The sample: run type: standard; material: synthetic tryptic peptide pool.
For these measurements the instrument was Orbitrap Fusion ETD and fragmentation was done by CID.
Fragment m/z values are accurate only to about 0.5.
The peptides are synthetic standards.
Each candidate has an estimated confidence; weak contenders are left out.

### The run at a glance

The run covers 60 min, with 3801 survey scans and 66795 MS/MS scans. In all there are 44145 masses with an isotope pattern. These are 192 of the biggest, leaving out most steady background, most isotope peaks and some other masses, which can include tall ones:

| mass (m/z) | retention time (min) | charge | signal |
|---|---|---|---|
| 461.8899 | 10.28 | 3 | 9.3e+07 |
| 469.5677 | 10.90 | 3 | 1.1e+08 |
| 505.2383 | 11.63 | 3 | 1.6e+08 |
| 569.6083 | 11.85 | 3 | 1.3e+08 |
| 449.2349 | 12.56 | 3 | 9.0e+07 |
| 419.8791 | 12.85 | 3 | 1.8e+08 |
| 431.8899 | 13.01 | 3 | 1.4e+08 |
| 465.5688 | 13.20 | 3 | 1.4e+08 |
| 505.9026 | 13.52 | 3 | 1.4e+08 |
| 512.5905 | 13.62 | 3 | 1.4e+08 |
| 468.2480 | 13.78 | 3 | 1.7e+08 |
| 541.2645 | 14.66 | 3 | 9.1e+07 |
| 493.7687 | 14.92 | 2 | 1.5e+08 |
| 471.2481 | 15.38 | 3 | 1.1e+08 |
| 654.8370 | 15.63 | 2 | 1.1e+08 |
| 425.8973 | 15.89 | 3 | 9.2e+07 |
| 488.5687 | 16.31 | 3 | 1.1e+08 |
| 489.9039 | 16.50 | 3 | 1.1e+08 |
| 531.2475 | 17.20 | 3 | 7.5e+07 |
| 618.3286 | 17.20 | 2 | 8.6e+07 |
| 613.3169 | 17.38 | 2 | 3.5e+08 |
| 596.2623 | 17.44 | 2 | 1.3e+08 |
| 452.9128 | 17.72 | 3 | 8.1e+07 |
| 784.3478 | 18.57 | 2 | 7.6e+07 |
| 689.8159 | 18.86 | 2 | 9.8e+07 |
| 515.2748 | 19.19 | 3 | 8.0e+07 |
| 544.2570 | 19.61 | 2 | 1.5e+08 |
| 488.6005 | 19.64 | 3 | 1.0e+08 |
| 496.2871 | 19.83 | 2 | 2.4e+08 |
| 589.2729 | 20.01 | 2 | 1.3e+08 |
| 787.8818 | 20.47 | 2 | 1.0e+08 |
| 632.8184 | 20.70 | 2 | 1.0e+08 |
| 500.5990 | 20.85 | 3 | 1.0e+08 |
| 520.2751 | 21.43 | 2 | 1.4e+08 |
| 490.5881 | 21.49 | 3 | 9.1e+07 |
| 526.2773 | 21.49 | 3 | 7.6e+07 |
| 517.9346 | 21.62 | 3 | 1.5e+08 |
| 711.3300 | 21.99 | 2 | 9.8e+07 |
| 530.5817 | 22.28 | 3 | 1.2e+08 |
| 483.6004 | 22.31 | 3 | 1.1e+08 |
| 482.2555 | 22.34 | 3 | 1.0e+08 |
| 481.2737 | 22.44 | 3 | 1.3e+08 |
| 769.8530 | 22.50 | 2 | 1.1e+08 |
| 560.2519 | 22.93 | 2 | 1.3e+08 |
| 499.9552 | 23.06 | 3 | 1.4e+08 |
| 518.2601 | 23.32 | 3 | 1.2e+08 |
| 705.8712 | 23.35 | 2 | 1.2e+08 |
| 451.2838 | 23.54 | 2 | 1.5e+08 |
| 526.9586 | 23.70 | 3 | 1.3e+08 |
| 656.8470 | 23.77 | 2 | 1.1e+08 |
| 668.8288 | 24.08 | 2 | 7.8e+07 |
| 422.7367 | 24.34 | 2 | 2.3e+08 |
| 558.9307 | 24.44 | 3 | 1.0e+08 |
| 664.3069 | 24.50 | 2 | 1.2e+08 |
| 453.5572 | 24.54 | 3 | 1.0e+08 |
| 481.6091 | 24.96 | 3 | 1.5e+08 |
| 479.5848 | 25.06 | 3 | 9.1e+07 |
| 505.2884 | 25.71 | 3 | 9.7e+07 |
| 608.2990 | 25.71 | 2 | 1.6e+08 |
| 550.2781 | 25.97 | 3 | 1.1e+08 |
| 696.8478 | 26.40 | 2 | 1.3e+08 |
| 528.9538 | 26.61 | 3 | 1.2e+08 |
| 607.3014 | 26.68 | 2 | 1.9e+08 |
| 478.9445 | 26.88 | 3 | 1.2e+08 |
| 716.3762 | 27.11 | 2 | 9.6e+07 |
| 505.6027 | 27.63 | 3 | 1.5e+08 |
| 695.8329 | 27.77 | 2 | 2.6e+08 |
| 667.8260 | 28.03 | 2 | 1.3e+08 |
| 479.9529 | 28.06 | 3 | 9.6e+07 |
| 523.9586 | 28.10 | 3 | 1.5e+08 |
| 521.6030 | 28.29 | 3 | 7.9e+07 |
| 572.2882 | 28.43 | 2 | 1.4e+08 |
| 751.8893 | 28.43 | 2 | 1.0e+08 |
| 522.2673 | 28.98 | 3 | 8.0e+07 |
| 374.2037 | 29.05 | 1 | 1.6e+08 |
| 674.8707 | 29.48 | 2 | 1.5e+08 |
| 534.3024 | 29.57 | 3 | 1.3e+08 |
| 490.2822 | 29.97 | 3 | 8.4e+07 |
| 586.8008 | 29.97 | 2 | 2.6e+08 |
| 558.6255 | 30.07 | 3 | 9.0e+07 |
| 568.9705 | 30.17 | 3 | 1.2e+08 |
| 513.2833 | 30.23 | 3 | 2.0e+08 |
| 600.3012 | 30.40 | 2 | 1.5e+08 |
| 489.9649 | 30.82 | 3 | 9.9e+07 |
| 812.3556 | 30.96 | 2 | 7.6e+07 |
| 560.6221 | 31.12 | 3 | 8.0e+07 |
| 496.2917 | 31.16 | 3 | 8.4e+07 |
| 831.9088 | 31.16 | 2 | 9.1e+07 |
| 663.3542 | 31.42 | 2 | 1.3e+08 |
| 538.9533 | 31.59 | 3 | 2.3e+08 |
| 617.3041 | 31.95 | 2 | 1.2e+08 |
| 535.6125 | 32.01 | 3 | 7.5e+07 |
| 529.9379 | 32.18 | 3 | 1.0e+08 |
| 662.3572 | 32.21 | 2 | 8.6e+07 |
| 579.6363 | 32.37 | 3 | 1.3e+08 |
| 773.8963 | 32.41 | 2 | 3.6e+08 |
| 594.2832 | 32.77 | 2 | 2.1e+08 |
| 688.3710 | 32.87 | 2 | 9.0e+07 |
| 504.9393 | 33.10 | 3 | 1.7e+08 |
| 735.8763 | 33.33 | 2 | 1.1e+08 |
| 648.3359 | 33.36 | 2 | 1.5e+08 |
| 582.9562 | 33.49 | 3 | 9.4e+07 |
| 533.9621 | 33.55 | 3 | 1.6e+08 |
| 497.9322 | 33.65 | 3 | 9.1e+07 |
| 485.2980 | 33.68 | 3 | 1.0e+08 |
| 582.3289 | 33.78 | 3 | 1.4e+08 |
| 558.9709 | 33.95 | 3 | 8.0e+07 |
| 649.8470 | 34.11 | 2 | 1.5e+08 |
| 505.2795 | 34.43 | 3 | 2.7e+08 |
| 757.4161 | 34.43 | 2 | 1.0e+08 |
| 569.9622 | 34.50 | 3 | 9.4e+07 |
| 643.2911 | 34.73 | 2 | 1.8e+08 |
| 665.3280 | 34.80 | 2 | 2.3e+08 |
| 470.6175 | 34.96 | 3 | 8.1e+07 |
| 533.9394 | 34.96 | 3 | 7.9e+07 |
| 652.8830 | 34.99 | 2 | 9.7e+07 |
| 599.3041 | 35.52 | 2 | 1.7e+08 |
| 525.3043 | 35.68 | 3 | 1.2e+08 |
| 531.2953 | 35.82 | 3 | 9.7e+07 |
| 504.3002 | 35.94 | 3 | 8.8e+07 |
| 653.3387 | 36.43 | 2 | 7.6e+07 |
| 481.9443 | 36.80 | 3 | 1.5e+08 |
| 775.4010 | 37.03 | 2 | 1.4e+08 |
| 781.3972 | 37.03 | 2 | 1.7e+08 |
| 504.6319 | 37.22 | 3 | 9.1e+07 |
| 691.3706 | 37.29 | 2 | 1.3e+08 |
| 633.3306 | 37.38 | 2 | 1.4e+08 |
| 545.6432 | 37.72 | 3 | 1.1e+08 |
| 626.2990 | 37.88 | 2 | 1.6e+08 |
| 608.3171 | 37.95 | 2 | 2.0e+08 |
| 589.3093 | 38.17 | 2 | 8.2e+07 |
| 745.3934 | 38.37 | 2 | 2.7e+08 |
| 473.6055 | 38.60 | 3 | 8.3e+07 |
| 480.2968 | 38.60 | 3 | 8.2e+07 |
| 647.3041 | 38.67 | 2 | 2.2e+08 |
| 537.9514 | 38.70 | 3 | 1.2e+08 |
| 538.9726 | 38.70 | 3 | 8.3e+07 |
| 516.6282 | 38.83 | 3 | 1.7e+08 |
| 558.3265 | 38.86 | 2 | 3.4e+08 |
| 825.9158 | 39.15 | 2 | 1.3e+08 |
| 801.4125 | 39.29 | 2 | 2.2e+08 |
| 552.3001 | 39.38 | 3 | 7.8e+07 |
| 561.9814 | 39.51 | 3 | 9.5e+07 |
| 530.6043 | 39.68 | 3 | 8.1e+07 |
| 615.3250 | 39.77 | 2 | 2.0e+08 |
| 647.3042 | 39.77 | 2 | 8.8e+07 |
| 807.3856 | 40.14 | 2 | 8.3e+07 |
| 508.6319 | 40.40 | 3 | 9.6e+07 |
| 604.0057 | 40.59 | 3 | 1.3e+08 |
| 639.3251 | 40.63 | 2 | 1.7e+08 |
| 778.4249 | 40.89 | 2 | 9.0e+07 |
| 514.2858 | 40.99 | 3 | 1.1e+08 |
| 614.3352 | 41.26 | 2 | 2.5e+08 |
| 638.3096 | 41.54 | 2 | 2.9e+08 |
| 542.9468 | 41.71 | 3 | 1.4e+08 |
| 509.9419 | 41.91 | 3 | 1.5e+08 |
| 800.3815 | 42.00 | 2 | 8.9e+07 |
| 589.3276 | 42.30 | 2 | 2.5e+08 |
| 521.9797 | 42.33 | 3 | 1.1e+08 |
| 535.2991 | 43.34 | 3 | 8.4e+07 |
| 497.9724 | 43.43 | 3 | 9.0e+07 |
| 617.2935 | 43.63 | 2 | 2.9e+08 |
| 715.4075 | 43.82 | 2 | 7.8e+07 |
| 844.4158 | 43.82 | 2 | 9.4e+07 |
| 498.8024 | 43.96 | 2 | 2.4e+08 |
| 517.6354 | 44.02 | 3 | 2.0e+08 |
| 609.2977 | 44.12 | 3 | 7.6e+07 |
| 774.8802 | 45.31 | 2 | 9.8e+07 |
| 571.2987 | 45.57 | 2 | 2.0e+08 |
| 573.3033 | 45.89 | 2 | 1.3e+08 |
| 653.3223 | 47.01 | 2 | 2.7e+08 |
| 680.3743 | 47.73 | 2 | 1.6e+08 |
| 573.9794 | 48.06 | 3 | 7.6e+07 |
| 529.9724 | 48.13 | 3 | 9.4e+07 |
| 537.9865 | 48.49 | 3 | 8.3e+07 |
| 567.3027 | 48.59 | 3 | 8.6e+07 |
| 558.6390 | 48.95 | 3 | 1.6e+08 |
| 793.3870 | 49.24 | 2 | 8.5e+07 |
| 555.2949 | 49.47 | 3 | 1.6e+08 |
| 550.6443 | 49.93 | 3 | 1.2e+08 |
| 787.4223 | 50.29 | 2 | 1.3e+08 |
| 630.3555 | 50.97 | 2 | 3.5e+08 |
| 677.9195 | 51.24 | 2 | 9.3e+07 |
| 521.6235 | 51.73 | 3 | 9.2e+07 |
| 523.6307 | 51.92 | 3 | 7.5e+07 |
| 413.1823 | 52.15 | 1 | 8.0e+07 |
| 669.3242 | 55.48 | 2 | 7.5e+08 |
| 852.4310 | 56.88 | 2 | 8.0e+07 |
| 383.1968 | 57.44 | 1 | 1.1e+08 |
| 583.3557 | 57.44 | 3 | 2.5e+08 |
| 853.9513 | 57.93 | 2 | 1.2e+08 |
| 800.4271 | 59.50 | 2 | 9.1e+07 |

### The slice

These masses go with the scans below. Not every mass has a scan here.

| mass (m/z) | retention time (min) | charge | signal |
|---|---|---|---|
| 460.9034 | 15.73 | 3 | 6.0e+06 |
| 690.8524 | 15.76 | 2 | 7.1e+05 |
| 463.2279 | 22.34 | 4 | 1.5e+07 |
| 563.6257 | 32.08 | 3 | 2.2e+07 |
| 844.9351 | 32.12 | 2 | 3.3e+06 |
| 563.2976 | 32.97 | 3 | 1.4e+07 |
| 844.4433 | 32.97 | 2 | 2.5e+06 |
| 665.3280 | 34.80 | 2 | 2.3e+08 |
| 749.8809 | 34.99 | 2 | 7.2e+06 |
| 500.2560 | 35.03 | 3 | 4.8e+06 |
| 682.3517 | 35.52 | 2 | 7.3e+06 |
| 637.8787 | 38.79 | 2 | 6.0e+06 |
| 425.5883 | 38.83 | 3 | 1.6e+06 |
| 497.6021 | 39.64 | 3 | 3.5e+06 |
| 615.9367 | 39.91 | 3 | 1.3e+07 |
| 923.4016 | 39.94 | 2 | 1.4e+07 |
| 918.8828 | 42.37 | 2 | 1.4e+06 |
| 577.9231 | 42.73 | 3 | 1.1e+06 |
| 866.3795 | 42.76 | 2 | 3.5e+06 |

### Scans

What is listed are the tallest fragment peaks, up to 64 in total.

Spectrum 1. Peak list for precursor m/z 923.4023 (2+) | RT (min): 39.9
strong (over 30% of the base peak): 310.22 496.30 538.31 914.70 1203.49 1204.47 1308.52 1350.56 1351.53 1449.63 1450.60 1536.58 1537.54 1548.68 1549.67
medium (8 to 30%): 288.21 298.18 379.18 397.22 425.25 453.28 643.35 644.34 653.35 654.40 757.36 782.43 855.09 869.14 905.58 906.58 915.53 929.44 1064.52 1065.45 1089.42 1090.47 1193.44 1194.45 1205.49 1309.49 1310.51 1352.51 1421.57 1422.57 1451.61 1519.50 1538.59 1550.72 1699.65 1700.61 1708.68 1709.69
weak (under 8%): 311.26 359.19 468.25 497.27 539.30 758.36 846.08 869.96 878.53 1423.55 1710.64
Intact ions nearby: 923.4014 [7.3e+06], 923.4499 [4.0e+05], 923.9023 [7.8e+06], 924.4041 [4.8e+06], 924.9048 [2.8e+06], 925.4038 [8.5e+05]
Top hit: HC(+57.02)VVFNC(+57.02)FEDLDYK
Match confidence: 0.99
Other candidates: -
Annotation: {"b2": 298.18, "y2": 310.22, "b3-H2O": 379.18, "b3": 397.22, "y3": 425.25, "a4": 468.25, "b4": 496.30, "b4 isotope": 497.27, "y4": 538.31, "y4 isotope": 539.30, "b5": 643.35, "b5 isotope": 644.34, "y5": 653.35, "y5 isotope": 654.40, "b6": 757.36, "b6 isotope": 758.36, "y6": 782.43, "y13-H2O^2": 846.08, "y13^2": 855.09, "precursor-H2O^2": 914.70, "y7": 929.44, "b8": 1064.52, "b8 isotope": 1065.45, "y8": 1089.42, "y8 isotope": 1090.47, "b9": 1193.44, "b9 isotope": 1194.45, "y9": 1203.49, "y9 isotope": 1204.47, "b10": 1308.52, "b10 isotope": 1309.49, "y10": 1350.56, "y10 isotope": 1351.53, "b11": 1421.57, "b11 isotope": 1422.57, "y11": 1449.63, "y11 isotope": 1450.60, "b12-NH3": 1519.50, "b12": 1536.58, "b12 isotope": 1537.54, "y12": 1548.68, "y12 isotope": 1549.67, "b13": 1699.65, "b13 isotope": 1700.61, "y13": 1708.68, "y13 isotope": 1709.69}

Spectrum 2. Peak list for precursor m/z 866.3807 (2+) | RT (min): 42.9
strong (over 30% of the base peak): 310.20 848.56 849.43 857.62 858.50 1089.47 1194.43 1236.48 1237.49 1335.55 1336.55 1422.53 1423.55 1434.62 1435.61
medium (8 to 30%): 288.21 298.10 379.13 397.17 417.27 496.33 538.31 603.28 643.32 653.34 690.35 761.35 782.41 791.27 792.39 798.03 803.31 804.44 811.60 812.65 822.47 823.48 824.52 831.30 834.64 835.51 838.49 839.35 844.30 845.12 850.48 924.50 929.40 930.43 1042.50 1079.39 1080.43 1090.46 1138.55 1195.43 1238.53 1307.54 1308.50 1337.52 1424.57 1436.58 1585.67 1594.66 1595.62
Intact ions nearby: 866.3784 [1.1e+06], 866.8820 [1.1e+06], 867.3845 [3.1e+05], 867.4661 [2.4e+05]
Compared with scan 1, this peptide measures about 114.04 Da lighter. Recurring here: scan 1's y2, y4, y5, y6 and y7. Moved by the same mass: that scan's b9 to 1079.39, b10 to 1194.43, b11 to 1307.54, b12 to 1422.53, b13 to 1585.67.
Top hit: HCVVFNCFEDLDYK
Match confidence: 0.99
Other candidates: -
Annotation: {"y2": 310.20, "y4": 538.31, "y5": 653.34, "y6": 782.41, "y13^2": 798.03, "b7": 803.31, "b7 isotope": 804.44, "precursor-H2O^2": 857.62, "y7": 929.40, "y7 isotope": 930.43, "b9": 1079.39, "b9 isotope": 1080.43, "b10": 1194.43, "b10 isotope": 1195.43, "b11": 1307.54, "b11 isotope": 1308.50, "b12": 1422.53, "b12 isotope": 1423.55, "b13": 1585.67, "y13": 1594.66, "y13 isotope": 1595.62}

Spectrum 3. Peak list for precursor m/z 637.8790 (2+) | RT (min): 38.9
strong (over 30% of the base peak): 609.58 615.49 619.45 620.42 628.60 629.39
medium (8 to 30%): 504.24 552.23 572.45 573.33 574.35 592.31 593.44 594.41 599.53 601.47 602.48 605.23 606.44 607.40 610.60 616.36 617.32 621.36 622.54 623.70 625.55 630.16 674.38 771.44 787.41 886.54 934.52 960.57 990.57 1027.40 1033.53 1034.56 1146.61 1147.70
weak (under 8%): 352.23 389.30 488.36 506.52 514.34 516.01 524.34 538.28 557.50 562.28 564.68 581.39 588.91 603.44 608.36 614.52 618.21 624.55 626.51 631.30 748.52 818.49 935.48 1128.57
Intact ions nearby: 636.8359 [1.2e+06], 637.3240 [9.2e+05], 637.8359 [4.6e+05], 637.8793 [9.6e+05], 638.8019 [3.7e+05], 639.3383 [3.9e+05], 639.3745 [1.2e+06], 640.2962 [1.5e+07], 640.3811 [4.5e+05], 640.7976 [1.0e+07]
Top hit: KLVFLGLDNAGK
Match confidence: 0.99
Other candidates: -
Annotation: {"y4": 389.30, "b4": 488.36, "y5": 504.24, "b5": 601.47, "b5 isotope": 602.48, "y6": 617.32, "precursor-H2O^2": 628.60, "y7": 674.38, "b7": 771.44, "y8": 787.41, "b8": 886.54, "y9": 934.52, "y9 isotope": 935.48, "y10": 1033.53, "y10 isotope": 1034.56, "y11": 1146.61, "y11 isotope": 1147.70}

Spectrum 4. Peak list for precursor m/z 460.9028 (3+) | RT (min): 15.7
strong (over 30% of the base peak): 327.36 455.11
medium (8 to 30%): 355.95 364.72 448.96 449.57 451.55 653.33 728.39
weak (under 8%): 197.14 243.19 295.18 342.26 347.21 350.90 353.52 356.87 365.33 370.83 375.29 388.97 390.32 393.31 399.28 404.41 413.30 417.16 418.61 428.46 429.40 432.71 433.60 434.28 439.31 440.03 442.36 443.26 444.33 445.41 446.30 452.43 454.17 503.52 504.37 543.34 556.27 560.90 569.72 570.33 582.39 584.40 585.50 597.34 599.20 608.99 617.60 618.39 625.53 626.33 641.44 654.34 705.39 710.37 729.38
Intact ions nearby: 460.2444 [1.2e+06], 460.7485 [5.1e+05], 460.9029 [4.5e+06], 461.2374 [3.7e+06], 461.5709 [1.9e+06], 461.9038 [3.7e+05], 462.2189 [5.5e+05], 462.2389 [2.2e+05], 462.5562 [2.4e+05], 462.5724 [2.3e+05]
Top hit: LERNAGSPVYM(+15.99)K
Match confidence: 0.99
Other candidates: -
Annotation: {"y5^2": 327.36, "b7-H2O^2": 355.95, "b7^2": 364.72, "precursor-H2O^3": 455.11, "b5": 584.40, "b6": 641.44, "y5": 653.33, "y5 isotope": 654.34, "b7": 728.39, "b7 isotope": 729.38}

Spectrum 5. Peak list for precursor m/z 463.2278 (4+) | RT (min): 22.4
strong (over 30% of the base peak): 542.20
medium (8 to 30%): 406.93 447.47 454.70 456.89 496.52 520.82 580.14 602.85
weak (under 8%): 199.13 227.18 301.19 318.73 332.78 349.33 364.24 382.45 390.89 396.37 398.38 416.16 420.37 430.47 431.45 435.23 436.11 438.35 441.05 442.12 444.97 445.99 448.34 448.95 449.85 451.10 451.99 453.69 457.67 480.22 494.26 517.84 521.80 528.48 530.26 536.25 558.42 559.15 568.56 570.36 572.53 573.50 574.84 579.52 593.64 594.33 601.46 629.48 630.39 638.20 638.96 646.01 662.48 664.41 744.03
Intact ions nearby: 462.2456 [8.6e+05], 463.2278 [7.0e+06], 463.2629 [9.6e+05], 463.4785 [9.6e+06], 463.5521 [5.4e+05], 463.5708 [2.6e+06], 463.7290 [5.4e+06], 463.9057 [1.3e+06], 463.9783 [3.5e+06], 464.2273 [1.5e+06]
Top hit: LLHYHMKYFHGM(+15.99)EK
Match confidence: 0.65
Other candidates: LLHYHM(+15.99)KYFHGMEK (0.30)
Annotation, assuming the first: {"a2": 199.13, "b2": 227.18, "b3": 364.24, "y4": 480.22, "y11^3": 496.52, "y8^2": 528.48, "y12^3": 542.20, "y10^2": 662.48, "y11^2": 744.03}

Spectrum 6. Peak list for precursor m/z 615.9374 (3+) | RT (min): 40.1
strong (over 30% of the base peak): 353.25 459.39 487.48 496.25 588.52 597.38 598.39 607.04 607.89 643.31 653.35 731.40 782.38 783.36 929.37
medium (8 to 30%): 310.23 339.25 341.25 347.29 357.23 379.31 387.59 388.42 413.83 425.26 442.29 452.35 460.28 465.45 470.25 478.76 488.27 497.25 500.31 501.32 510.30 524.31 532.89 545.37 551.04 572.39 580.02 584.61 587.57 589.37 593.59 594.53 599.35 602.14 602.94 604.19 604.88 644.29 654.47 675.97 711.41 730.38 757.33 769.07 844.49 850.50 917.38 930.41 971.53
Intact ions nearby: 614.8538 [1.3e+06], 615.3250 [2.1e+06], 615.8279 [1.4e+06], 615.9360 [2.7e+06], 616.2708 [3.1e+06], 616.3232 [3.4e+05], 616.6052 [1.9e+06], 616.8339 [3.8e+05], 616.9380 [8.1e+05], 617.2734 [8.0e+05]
The same neutral mass as scan 1, at another charge and at about the same time. Recurring here: scan 1's b4, b5, b6, y2, y3, y5, y6 and y7.
Top hit: HC(+57.02)VVFNC(+57.02)FEDLDYK
Match confidence: 0.99
Other candidates: -
Annotation: {"y2": 310.23, "y3": 425.26, "b7^2": 459.39, "y7^2": 465.45, "b4": 496.25, "b4 isotope": 497.25, "b8^2": 532.89, "y8^2": 545.37, "b9^2": 597.38, "b5": 643.31, "y5": 653.35, "y5 isotope": 654.47, "y10^2": 675.97, "b11^2": 711.41, "b6": 757.33, "b12^2": 769.07, "y6": 782.38, "y6 isotope": 783.36, "b13^2": 850.50, "b7": 917.38, "y7": 929.37, "y7 isotope": 930.41}

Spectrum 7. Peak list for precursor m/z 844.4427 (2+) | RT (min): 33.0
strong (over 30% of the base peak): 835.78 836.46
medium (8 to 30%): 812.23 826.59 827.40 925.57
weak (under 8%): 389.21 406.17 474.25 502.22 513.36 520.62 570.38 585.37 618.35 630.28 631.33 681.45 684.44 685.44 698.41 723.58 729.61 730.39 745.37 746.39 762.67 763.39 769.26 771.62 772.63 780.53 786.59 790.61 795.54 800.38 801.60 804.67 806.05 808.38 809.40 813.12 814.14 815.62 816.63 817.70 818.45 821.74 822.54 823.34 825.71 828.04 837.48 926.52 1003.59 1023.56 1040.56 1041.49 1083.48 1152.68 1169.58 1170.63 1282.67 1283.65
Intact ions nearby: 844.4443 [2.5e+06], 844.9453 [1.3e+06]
Top hit: QNYIEDLQNGPIRK
Match confidence: 0.99
Other candidates: -
Annotation: {"b3-NH3": 389.21, "b4-NH3": 502.22, "y4": 513.36, "y5": 570.38, "b5-H2O": 630.28, "y6": 684.44, "y6 isotope": 685.44, "y12^2": 723.58, "b6-H2O": 745.37, "b6-NH3": 746.39, "b6": 763.39, "y13^2": 780.53, "precursor-H2O^2": 835.78, "y8": 925.57, "y8 isotope": 926.52, "y9": 1040.56, "y9 isotope": 1041.49, "y10": 1169.58, "y10 isotope": 1170.63, "y11": 1282.67, "y11 isotope": 1283.65}

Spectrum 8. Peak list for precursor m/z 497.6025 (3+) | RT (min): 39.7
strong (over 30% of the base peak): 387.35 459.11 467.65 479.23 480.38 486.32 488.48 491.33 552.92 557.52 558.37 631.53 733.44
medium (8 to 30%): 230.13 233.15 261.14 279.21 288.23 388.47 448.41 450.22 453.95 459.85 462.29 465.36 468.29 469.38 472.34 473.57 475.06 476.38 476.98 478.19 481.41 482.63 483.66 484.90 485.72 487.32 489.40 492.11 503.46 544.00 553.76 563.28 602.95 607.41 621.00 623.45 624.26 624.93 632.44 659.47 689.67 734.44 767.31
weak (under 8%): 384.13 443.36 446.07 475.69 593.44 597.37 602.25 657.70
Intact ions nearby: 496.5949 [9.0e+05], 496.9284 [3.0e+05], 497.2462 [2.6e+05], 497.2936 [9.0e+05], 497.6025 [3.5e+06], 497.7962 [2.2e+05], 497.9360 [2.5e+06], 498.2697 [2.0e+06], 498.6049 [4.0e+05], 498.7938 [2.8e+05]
Top hit: DNFC(+57.02)RAGLAVVLR
Match confidence: 0.99
Other candidates: -
Annotation: {"b2": 230.13, "y2": 288.23, "y3": 387.35, "y3 isotope": 388.47, "b8^2": 467.65, "y9^2": 478.19, "y4": 486.32, "y4 isotope": 487.32, "b9^2": 503.46, "b10^2": 552.92, "y5": 557.52, "y5 isotope": 558.37, "b11-H2O^2": 593.44, "b11^2": 602.25, "y11^2": 631.53}

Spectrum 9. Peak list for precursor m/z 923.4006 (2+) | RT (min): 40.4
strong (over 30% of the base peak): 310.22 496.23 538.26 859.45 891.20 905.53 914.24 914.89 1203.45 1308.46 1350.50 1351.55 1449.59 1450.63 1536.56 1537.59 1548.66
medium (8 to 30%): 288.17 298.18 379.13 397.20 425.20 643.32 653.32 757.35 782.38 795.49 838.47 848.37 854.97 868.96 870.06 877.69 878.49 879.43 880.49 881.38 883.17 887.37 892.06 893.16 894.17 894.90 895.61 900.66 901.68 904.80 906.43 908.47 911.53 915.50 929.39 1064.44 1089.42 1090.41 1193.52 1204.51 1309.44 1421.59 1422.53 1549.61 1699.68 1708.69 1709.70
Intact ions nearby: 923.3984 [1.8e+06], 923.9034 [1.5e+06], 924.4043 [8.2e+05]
Same precursor as scan 1. Shared peaks include scan 1's y7, y8, y9, y10, y11, y12, y13 and y13^2.
Top hit: HC(+57.02)VVFNC(+57.02)FEDLDYK
Match confidence: 0.99
Other candidates: -
Annotation: {"b2": 298.18, "y2": 310.22, "b3-H2O": 379.13, "b3": 397.20, "y3": 425.20, "b4": 496.23, "y4": 538.26, "b5": 643.32, "y5": 653.32, "b6": 757.35, "y6": 782.38, "y13^2": 854.97, "precursor-H2O^2": 914.24, "y7": 929.39, "b8": 1064.44, "y8": 1089.42, "y8 isotope": 1090.41, "b9": 1193.52, "y9": 1203.45, "y9 isotope": 1204.51, "b10": 1308.46, "b10 isotope": 1309.44, "y10": 1350.50, "y10 isotope": 1351.55, "b11": 1421.59, "b11 isotope": 1422.53, "y11": 1449.59, "y11 isotope": 1450.63, "b12": 1536.56, "b12 isotope": 1537.59, "y12": 1548.66, "y12 isotope": 1549.61, "b13": 1699.68, "y13": 1708.69, "y13 isotope": 1709.70}

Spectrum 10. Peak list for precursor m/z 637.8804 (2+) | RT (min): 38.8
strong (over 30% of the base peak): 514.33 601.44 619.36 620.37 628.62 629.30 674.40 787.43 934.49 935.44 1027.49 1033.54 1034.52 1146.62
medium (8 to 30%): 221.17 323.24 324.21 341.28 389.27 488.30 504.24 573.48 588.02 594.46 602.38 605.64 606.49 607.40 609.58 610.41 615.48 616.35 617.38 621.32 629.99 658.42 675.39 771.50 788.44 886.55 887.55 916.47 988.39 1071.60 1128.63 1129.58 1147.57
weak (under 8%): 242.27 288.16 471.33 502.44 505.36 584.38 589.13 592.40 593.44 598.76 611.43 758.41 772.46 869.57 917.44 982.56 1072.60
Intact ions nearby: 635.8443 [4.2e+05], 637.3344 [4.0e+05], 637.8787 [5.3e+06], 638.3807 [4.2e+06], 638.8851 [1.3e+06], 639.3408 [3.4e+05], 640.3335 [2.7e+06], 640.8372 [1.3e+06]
The same precursor as scan 3 and at about the same time. Shared peaks include that scan's b8, y4, y5, y7, y8, y9, y10 and y11.
Top hit: KLVFLGLDNAGK
Match confidence: 0.99
Other candidates: -
Annotation: {"b2": 242.27, "b3-H2O": 323.24, "b3": 341.28, "y4": 389.27, "b4-NH3": 471.33, "b4": 488.30, "y5": 504.24, "y5 isotope": 505.36, "a5": 573.48, "b5-NH3": 584.38, "b5": 601.44, "b5 isotope": 602.38, "precursor-H2O^2": 629.30, "b6": 658.42, "y7": 674.40, "y7 isotope": 675.39, "b7": 771.50, "b7 isotope": 772.46, "y8": 787.43, "y8 isotope": 788.44, "b8-NH3": 869.57, "b8": 886.55, "b8 isotope": 887.55, "y9-H2O": 916.47, "y9": 934.49, "y9 isotope": 935.44, "b9-H2O": 982.56, "y10": 1033.54, "y10 isotope": 1034.52, "b10": 1071.60, "b10 isotope": 1072.60, "b11": 1128.63, "b11 isotope": 1129.58, "y11": 1146.62, "y11 isotope": 1147.57}

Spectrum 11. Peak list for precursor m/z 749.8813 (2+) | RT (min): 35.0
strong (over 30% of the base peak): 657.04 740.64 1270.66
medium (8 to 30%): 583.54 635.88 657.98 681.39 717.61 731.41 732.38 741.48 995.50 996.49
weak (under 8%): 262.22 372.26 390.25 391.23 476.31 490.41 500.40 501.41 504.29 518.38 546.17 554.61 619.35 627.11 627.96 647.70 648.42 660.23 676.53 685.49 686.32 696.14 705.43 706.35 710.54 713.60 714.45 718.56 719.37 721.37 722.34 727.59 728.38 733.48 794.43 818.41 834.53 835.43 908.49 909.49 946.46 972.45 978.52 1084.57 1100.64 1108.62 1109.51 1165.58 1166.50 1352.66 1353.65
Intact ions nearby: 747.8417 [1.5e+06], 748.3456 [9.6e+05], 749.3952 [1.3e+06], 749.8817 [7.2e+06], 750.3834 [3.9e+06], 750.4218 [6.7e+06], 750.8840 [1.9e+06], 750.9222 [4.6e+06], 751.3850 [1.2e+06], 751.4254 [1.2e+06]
Top hit: ADFGLSNLYQKDK
Match confidence: 0.99
Other candidates: -
Annotation: {"y2": 262.22, "y3-H2O": 372.26, "y3": 390.25, "b4": 391.23, "a5": 476.31, "b5": 504.29, "y4": 518.38, "y10^2": 583.54, "y11^2": 657.04, "y5": 681.39, "b7": 705.43, "y12^2": 714.45, "precursor-H2O^2": 740.64, "y6": 794.43, "b8": 818.41, "y7": 908.49, "y7 isotope": 909.49, "y8-NH3": 978.52, "y8": 995.50, "y8 isotope": 996.49, "y9": 1108.62, "b10": 1109.51, "y10": 1165.58, "y10 isotope": 1166.50, "b12": 1352.66}

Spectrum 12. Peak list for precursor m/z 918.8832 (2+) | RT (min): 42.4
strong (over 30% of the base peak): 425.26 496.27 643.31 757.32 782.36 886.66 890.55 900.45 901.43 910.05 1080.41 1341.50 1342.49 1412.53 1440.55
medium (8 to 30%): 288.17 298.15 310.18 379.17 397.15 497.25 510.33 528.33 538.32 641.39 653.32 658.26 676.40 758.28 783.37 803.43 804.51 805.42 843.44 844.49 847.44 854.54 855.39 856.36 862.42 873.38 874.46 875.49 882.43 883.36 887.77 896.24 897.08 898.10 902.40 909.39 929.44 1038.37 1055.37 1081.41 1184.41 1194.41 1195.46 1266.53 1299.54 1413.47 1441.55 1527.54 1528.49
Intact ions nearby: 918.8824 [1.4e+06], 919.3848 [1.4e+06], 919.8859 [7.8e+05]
Compared with scan 9, this peptide measures about 9.03 Da lighter. Recurring here: that scan's b5, b6, y2, y3, y4, y5, y6 and y7. Shifted by that mass: scan 9's b8 to 1055.37, b9 to 1184.41, b10 to 1299.54, b11 to 1412.53, b12 to 1527.54.
Top hit: HC(+57.02)VVFNC(+47.98)FEDLDYK
Match confidence: 0.90
Other candidates: -
Annotation: {"b2": 298.15, "y2": 310.18, "b3-H2O": 379.17, "b3": 397.15, "y3": 425.26, "b4": 496.27, "b4 isotope": 497.25, "b8^2": 528.33, "y4": 538.32, "b5": 643.31, "y5": 653.32, "b6": 757.32, "b6 isotope": 758.28, "y6": 782.36, "y6 isotope": 783.37, "precursor-H2O^2": 910.05, "y7": 929.44, "b8-NH3": 1038.37, "b8": 1055.37, "y8": 1080.41, "y8 isotope": 1081.41, "b9": 1184.41, "y9": 1194.41, "y9 isotope": 1195.46, "b10": 1299.54, "y10": 1341.50, "y10 isotope": 1342.49, "b11": 1412.53, "b11 isotope": 1413.47, "y11": 1440.55, "y11 isotope": 1441.55, "b12": 1527.54, "b12 isotope": 1528.49}

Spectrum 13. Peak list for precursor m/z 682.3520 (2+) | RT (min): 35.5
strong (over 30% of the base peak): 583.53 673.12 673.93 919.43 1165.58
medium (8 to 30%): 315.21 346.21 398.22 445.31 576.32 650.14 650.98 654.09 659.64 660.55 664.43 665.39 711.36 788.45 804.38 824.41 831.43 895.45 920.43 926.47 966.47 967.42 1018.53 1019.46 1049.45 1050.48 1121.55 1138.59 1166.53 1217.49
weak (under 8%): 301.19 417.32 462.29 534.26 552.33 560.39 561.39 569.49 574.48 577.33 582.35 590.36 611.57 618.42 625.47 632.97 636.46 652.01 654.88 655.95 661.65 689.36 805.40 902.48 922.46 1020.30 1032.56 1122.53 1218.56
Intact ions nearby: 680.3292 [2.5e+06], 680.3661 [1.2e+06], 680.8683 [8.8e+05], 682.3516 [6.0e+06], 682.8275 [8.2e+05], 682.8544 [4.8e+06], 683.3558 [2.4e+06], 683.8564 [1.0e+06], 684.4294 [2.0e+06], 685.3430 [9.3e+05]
Top hit: VVFVDDLNM(+15.99)PAK
Match confidence: 0.99
Other candidates: -
Annotation: {"y3": 315.21, "b3": 346.21, "a4": 417.32, "b4": 445.31, "y4": 462.29, "b5": 560.39, "y5": 576.32, "y5 isotope": 577.33, "y10^2": 583.53, "y11^2": 632.97, "precursor-H2O^2": 673.12, "y6": 689.36, "b7": 788.45, "y7": 804.38, "y7 isotope": 805.40, "b8": 902.48, "y8": 919.43, "y8 isotope": 920.43, "y9": 1018.53, "y9 isotope": 1019.46, "b9-NH3": 1032.56, "b9": 1049.45, "b9 isotope": 1050.48, "y10": 1165.58, "y10 isotope": 1166.53, "b11": 1217.49, "b11 isotope": 1218.56}

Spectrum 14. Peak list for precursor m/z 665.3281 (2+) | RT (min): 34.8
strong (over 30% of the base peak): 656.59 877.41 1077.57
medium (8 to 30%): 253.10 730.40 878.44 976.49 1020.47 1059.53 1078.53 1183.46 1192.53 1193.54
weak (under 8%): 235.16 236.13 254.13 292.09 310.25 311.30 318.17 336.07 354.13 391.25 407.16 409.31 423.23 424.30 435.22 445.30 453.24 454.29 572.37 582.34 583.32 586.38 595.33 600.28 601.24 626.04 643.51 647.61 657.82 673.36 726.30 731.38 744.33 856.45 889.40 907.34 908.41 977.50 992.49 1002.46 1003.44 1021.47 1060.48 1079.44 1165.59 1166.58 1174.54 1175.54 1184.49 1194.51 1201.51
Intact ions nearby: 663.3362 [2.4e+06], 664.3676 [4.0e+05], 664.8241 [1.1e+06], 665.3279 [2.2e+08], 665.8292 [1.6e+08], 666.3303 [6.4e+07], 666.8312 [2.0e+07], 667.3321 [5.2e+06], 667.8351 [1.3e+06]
Top hit: unidentified

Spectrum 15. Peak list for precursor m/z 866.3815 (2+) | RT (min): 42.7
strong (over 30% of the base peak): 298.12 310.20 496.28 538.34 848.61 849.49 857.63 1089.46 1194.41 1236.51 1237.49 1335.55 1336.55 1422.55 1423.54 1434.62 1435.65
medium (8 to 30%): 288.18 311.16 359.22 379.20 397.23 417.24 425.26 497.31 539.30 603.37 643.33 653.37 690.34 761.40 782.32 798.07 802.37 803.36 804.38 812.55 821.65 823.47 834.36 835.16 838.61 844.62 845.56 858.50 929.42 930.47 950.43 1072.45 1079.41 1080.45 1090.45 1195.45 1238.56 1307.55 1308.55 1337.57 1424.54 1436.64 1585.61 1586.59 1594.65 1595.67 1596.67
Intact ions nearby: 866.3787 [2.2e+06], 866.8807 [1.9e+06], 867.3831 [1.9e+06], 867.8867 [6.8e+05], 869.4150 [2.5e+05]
Same precursor as scan 2 and at about the same time. The peaks in common include that scan's b13, y2, y4, y5, y6, y7, y13 and y13^2.
Top hit: HCVVFNCFEDLDYK
Match confidence: 0.99
Other candidates: -
Annotation: {"y2": 310.20, "y3": 425.26, "y4": 538.34, "y4 isotope": 539.30, "y5": 653.37, "y6": 782.32, "y13^2": 798.07, "b7": 803.36, "b7 isotope": 804.38, "precursor-H2O^2": 857.63, "y7": 929.42, "y7 isotope": 930.47, "b8": 950.43, "b9": 1079.41, "b9 isotope": 1080.45, "b10": 1194.41, "b10 isotope": 1195.45, "b11": 1307.55, "b11 isotope": 1308.55, "b12": 1422.55, "b12 isotope": 1423.54, "b13": 1585.61, "b13 isotope": 1586.59, "y13": 1594.65, "y13 isotope": 1595.67}

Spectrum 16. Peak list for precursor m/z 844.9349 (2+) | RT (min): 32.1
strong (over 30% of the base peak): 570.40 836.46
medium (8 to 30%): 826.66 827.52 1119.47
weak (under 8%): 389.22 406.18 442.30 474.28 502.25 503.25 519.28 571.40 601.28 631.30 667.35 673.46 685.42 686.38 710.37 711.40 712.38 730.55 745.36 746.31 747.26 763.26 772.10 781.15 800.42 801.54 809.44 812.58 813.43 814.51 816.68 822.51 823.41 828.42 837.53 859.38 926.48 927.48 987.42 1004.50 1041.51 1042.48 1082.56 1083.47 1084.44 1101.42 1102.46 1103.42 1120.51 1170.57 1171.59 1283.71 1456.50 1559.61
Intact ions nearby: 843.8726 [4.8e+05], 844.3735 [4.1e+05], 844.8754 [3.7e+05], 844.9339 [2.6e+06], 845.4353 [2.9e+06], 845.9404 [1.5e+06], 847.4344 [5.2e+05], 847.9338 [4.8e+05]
Top hit: QNYIEDLQN(+0.98)GPIRK
Match confidence: 0.99
Other candidates: -
Annotation: {"b4-NH3": 502.25, "b4-NH3 isotope": 503.25, "y5": 570.40, "y5 isotope": 571.40, "b5-NH3": 631.30, "y6": 685.42, "y6 isotope": 686.38, "b6-H2O": 745.36, "b6-NH3": 746.31, "b6-NH3 isotope": 747.26, "b6": 763.26, "y7": 813.43, "y7 isotope": 814.51, "b7-NH3": 859.38, "y8": 926.48, "y8 isotope": 927.48, "y9": 1041.51, "y9 isotope": 1042.48, "b9-H2O": 1101.42, "b9": 1119.47, "b9 isotope": 1120.51, "y10": 1170.57, "y10 isotope": 1171.59}

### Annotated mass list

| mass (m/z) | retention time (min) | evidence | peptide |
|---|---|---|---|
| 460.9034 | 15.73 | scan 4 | LERNAGSPVYM(+15.99)K |
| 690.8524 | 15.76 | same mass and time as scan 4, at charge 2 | LERNAGSPVYM(+15.99)K |
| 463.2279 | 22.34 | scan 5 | LLHYHMKYFHGM(+15.99)EK (site uncertain) |
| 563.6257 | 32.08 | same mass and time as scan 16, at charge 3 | QNYIEDLQN(+0.98)GPIRK |
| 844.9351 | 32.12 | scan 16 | QNYIEDLQN(+0.98)GPIRK |
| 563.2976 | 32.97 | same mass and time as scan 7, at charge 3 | QNYIEDLQNGPIRK |
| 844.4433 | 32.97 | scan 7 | QNYIEDLQNGPIRK |
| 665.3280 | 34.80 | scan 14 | unknown |
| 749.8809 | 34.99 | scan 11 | ADFGLSNLYQKDK |
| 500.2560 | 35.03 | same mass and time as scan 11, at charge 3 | ADFGLSNLYQKDK |
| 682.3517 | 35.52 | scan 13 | VVFVDDLNM(+15.99)PAK |
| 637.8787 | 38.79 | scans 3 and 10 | KLVFLGLDNAGK |
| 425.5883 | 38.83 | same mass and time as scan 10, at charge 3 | KLVFLGLDNAGK |
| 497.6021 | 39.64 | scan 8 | DNFC(+57.02)RAGLAVVLR |
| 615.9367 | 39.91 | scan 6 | HC(+57.02)VVFNC(+57.02)FEDLDYK |
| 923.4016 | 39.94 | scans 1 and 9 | HC(+57.02)VVFNC(+57.02)FEDLDYK |
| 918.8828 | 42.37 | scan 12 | HC(+57.02)VVFNC(+47.98)FEDLDYK |
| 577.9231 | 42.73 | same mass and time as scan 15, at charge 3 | HCVVFNCFEDLDYK |
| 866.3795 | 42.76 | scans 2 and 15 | HCVVFNCFEDLDYK |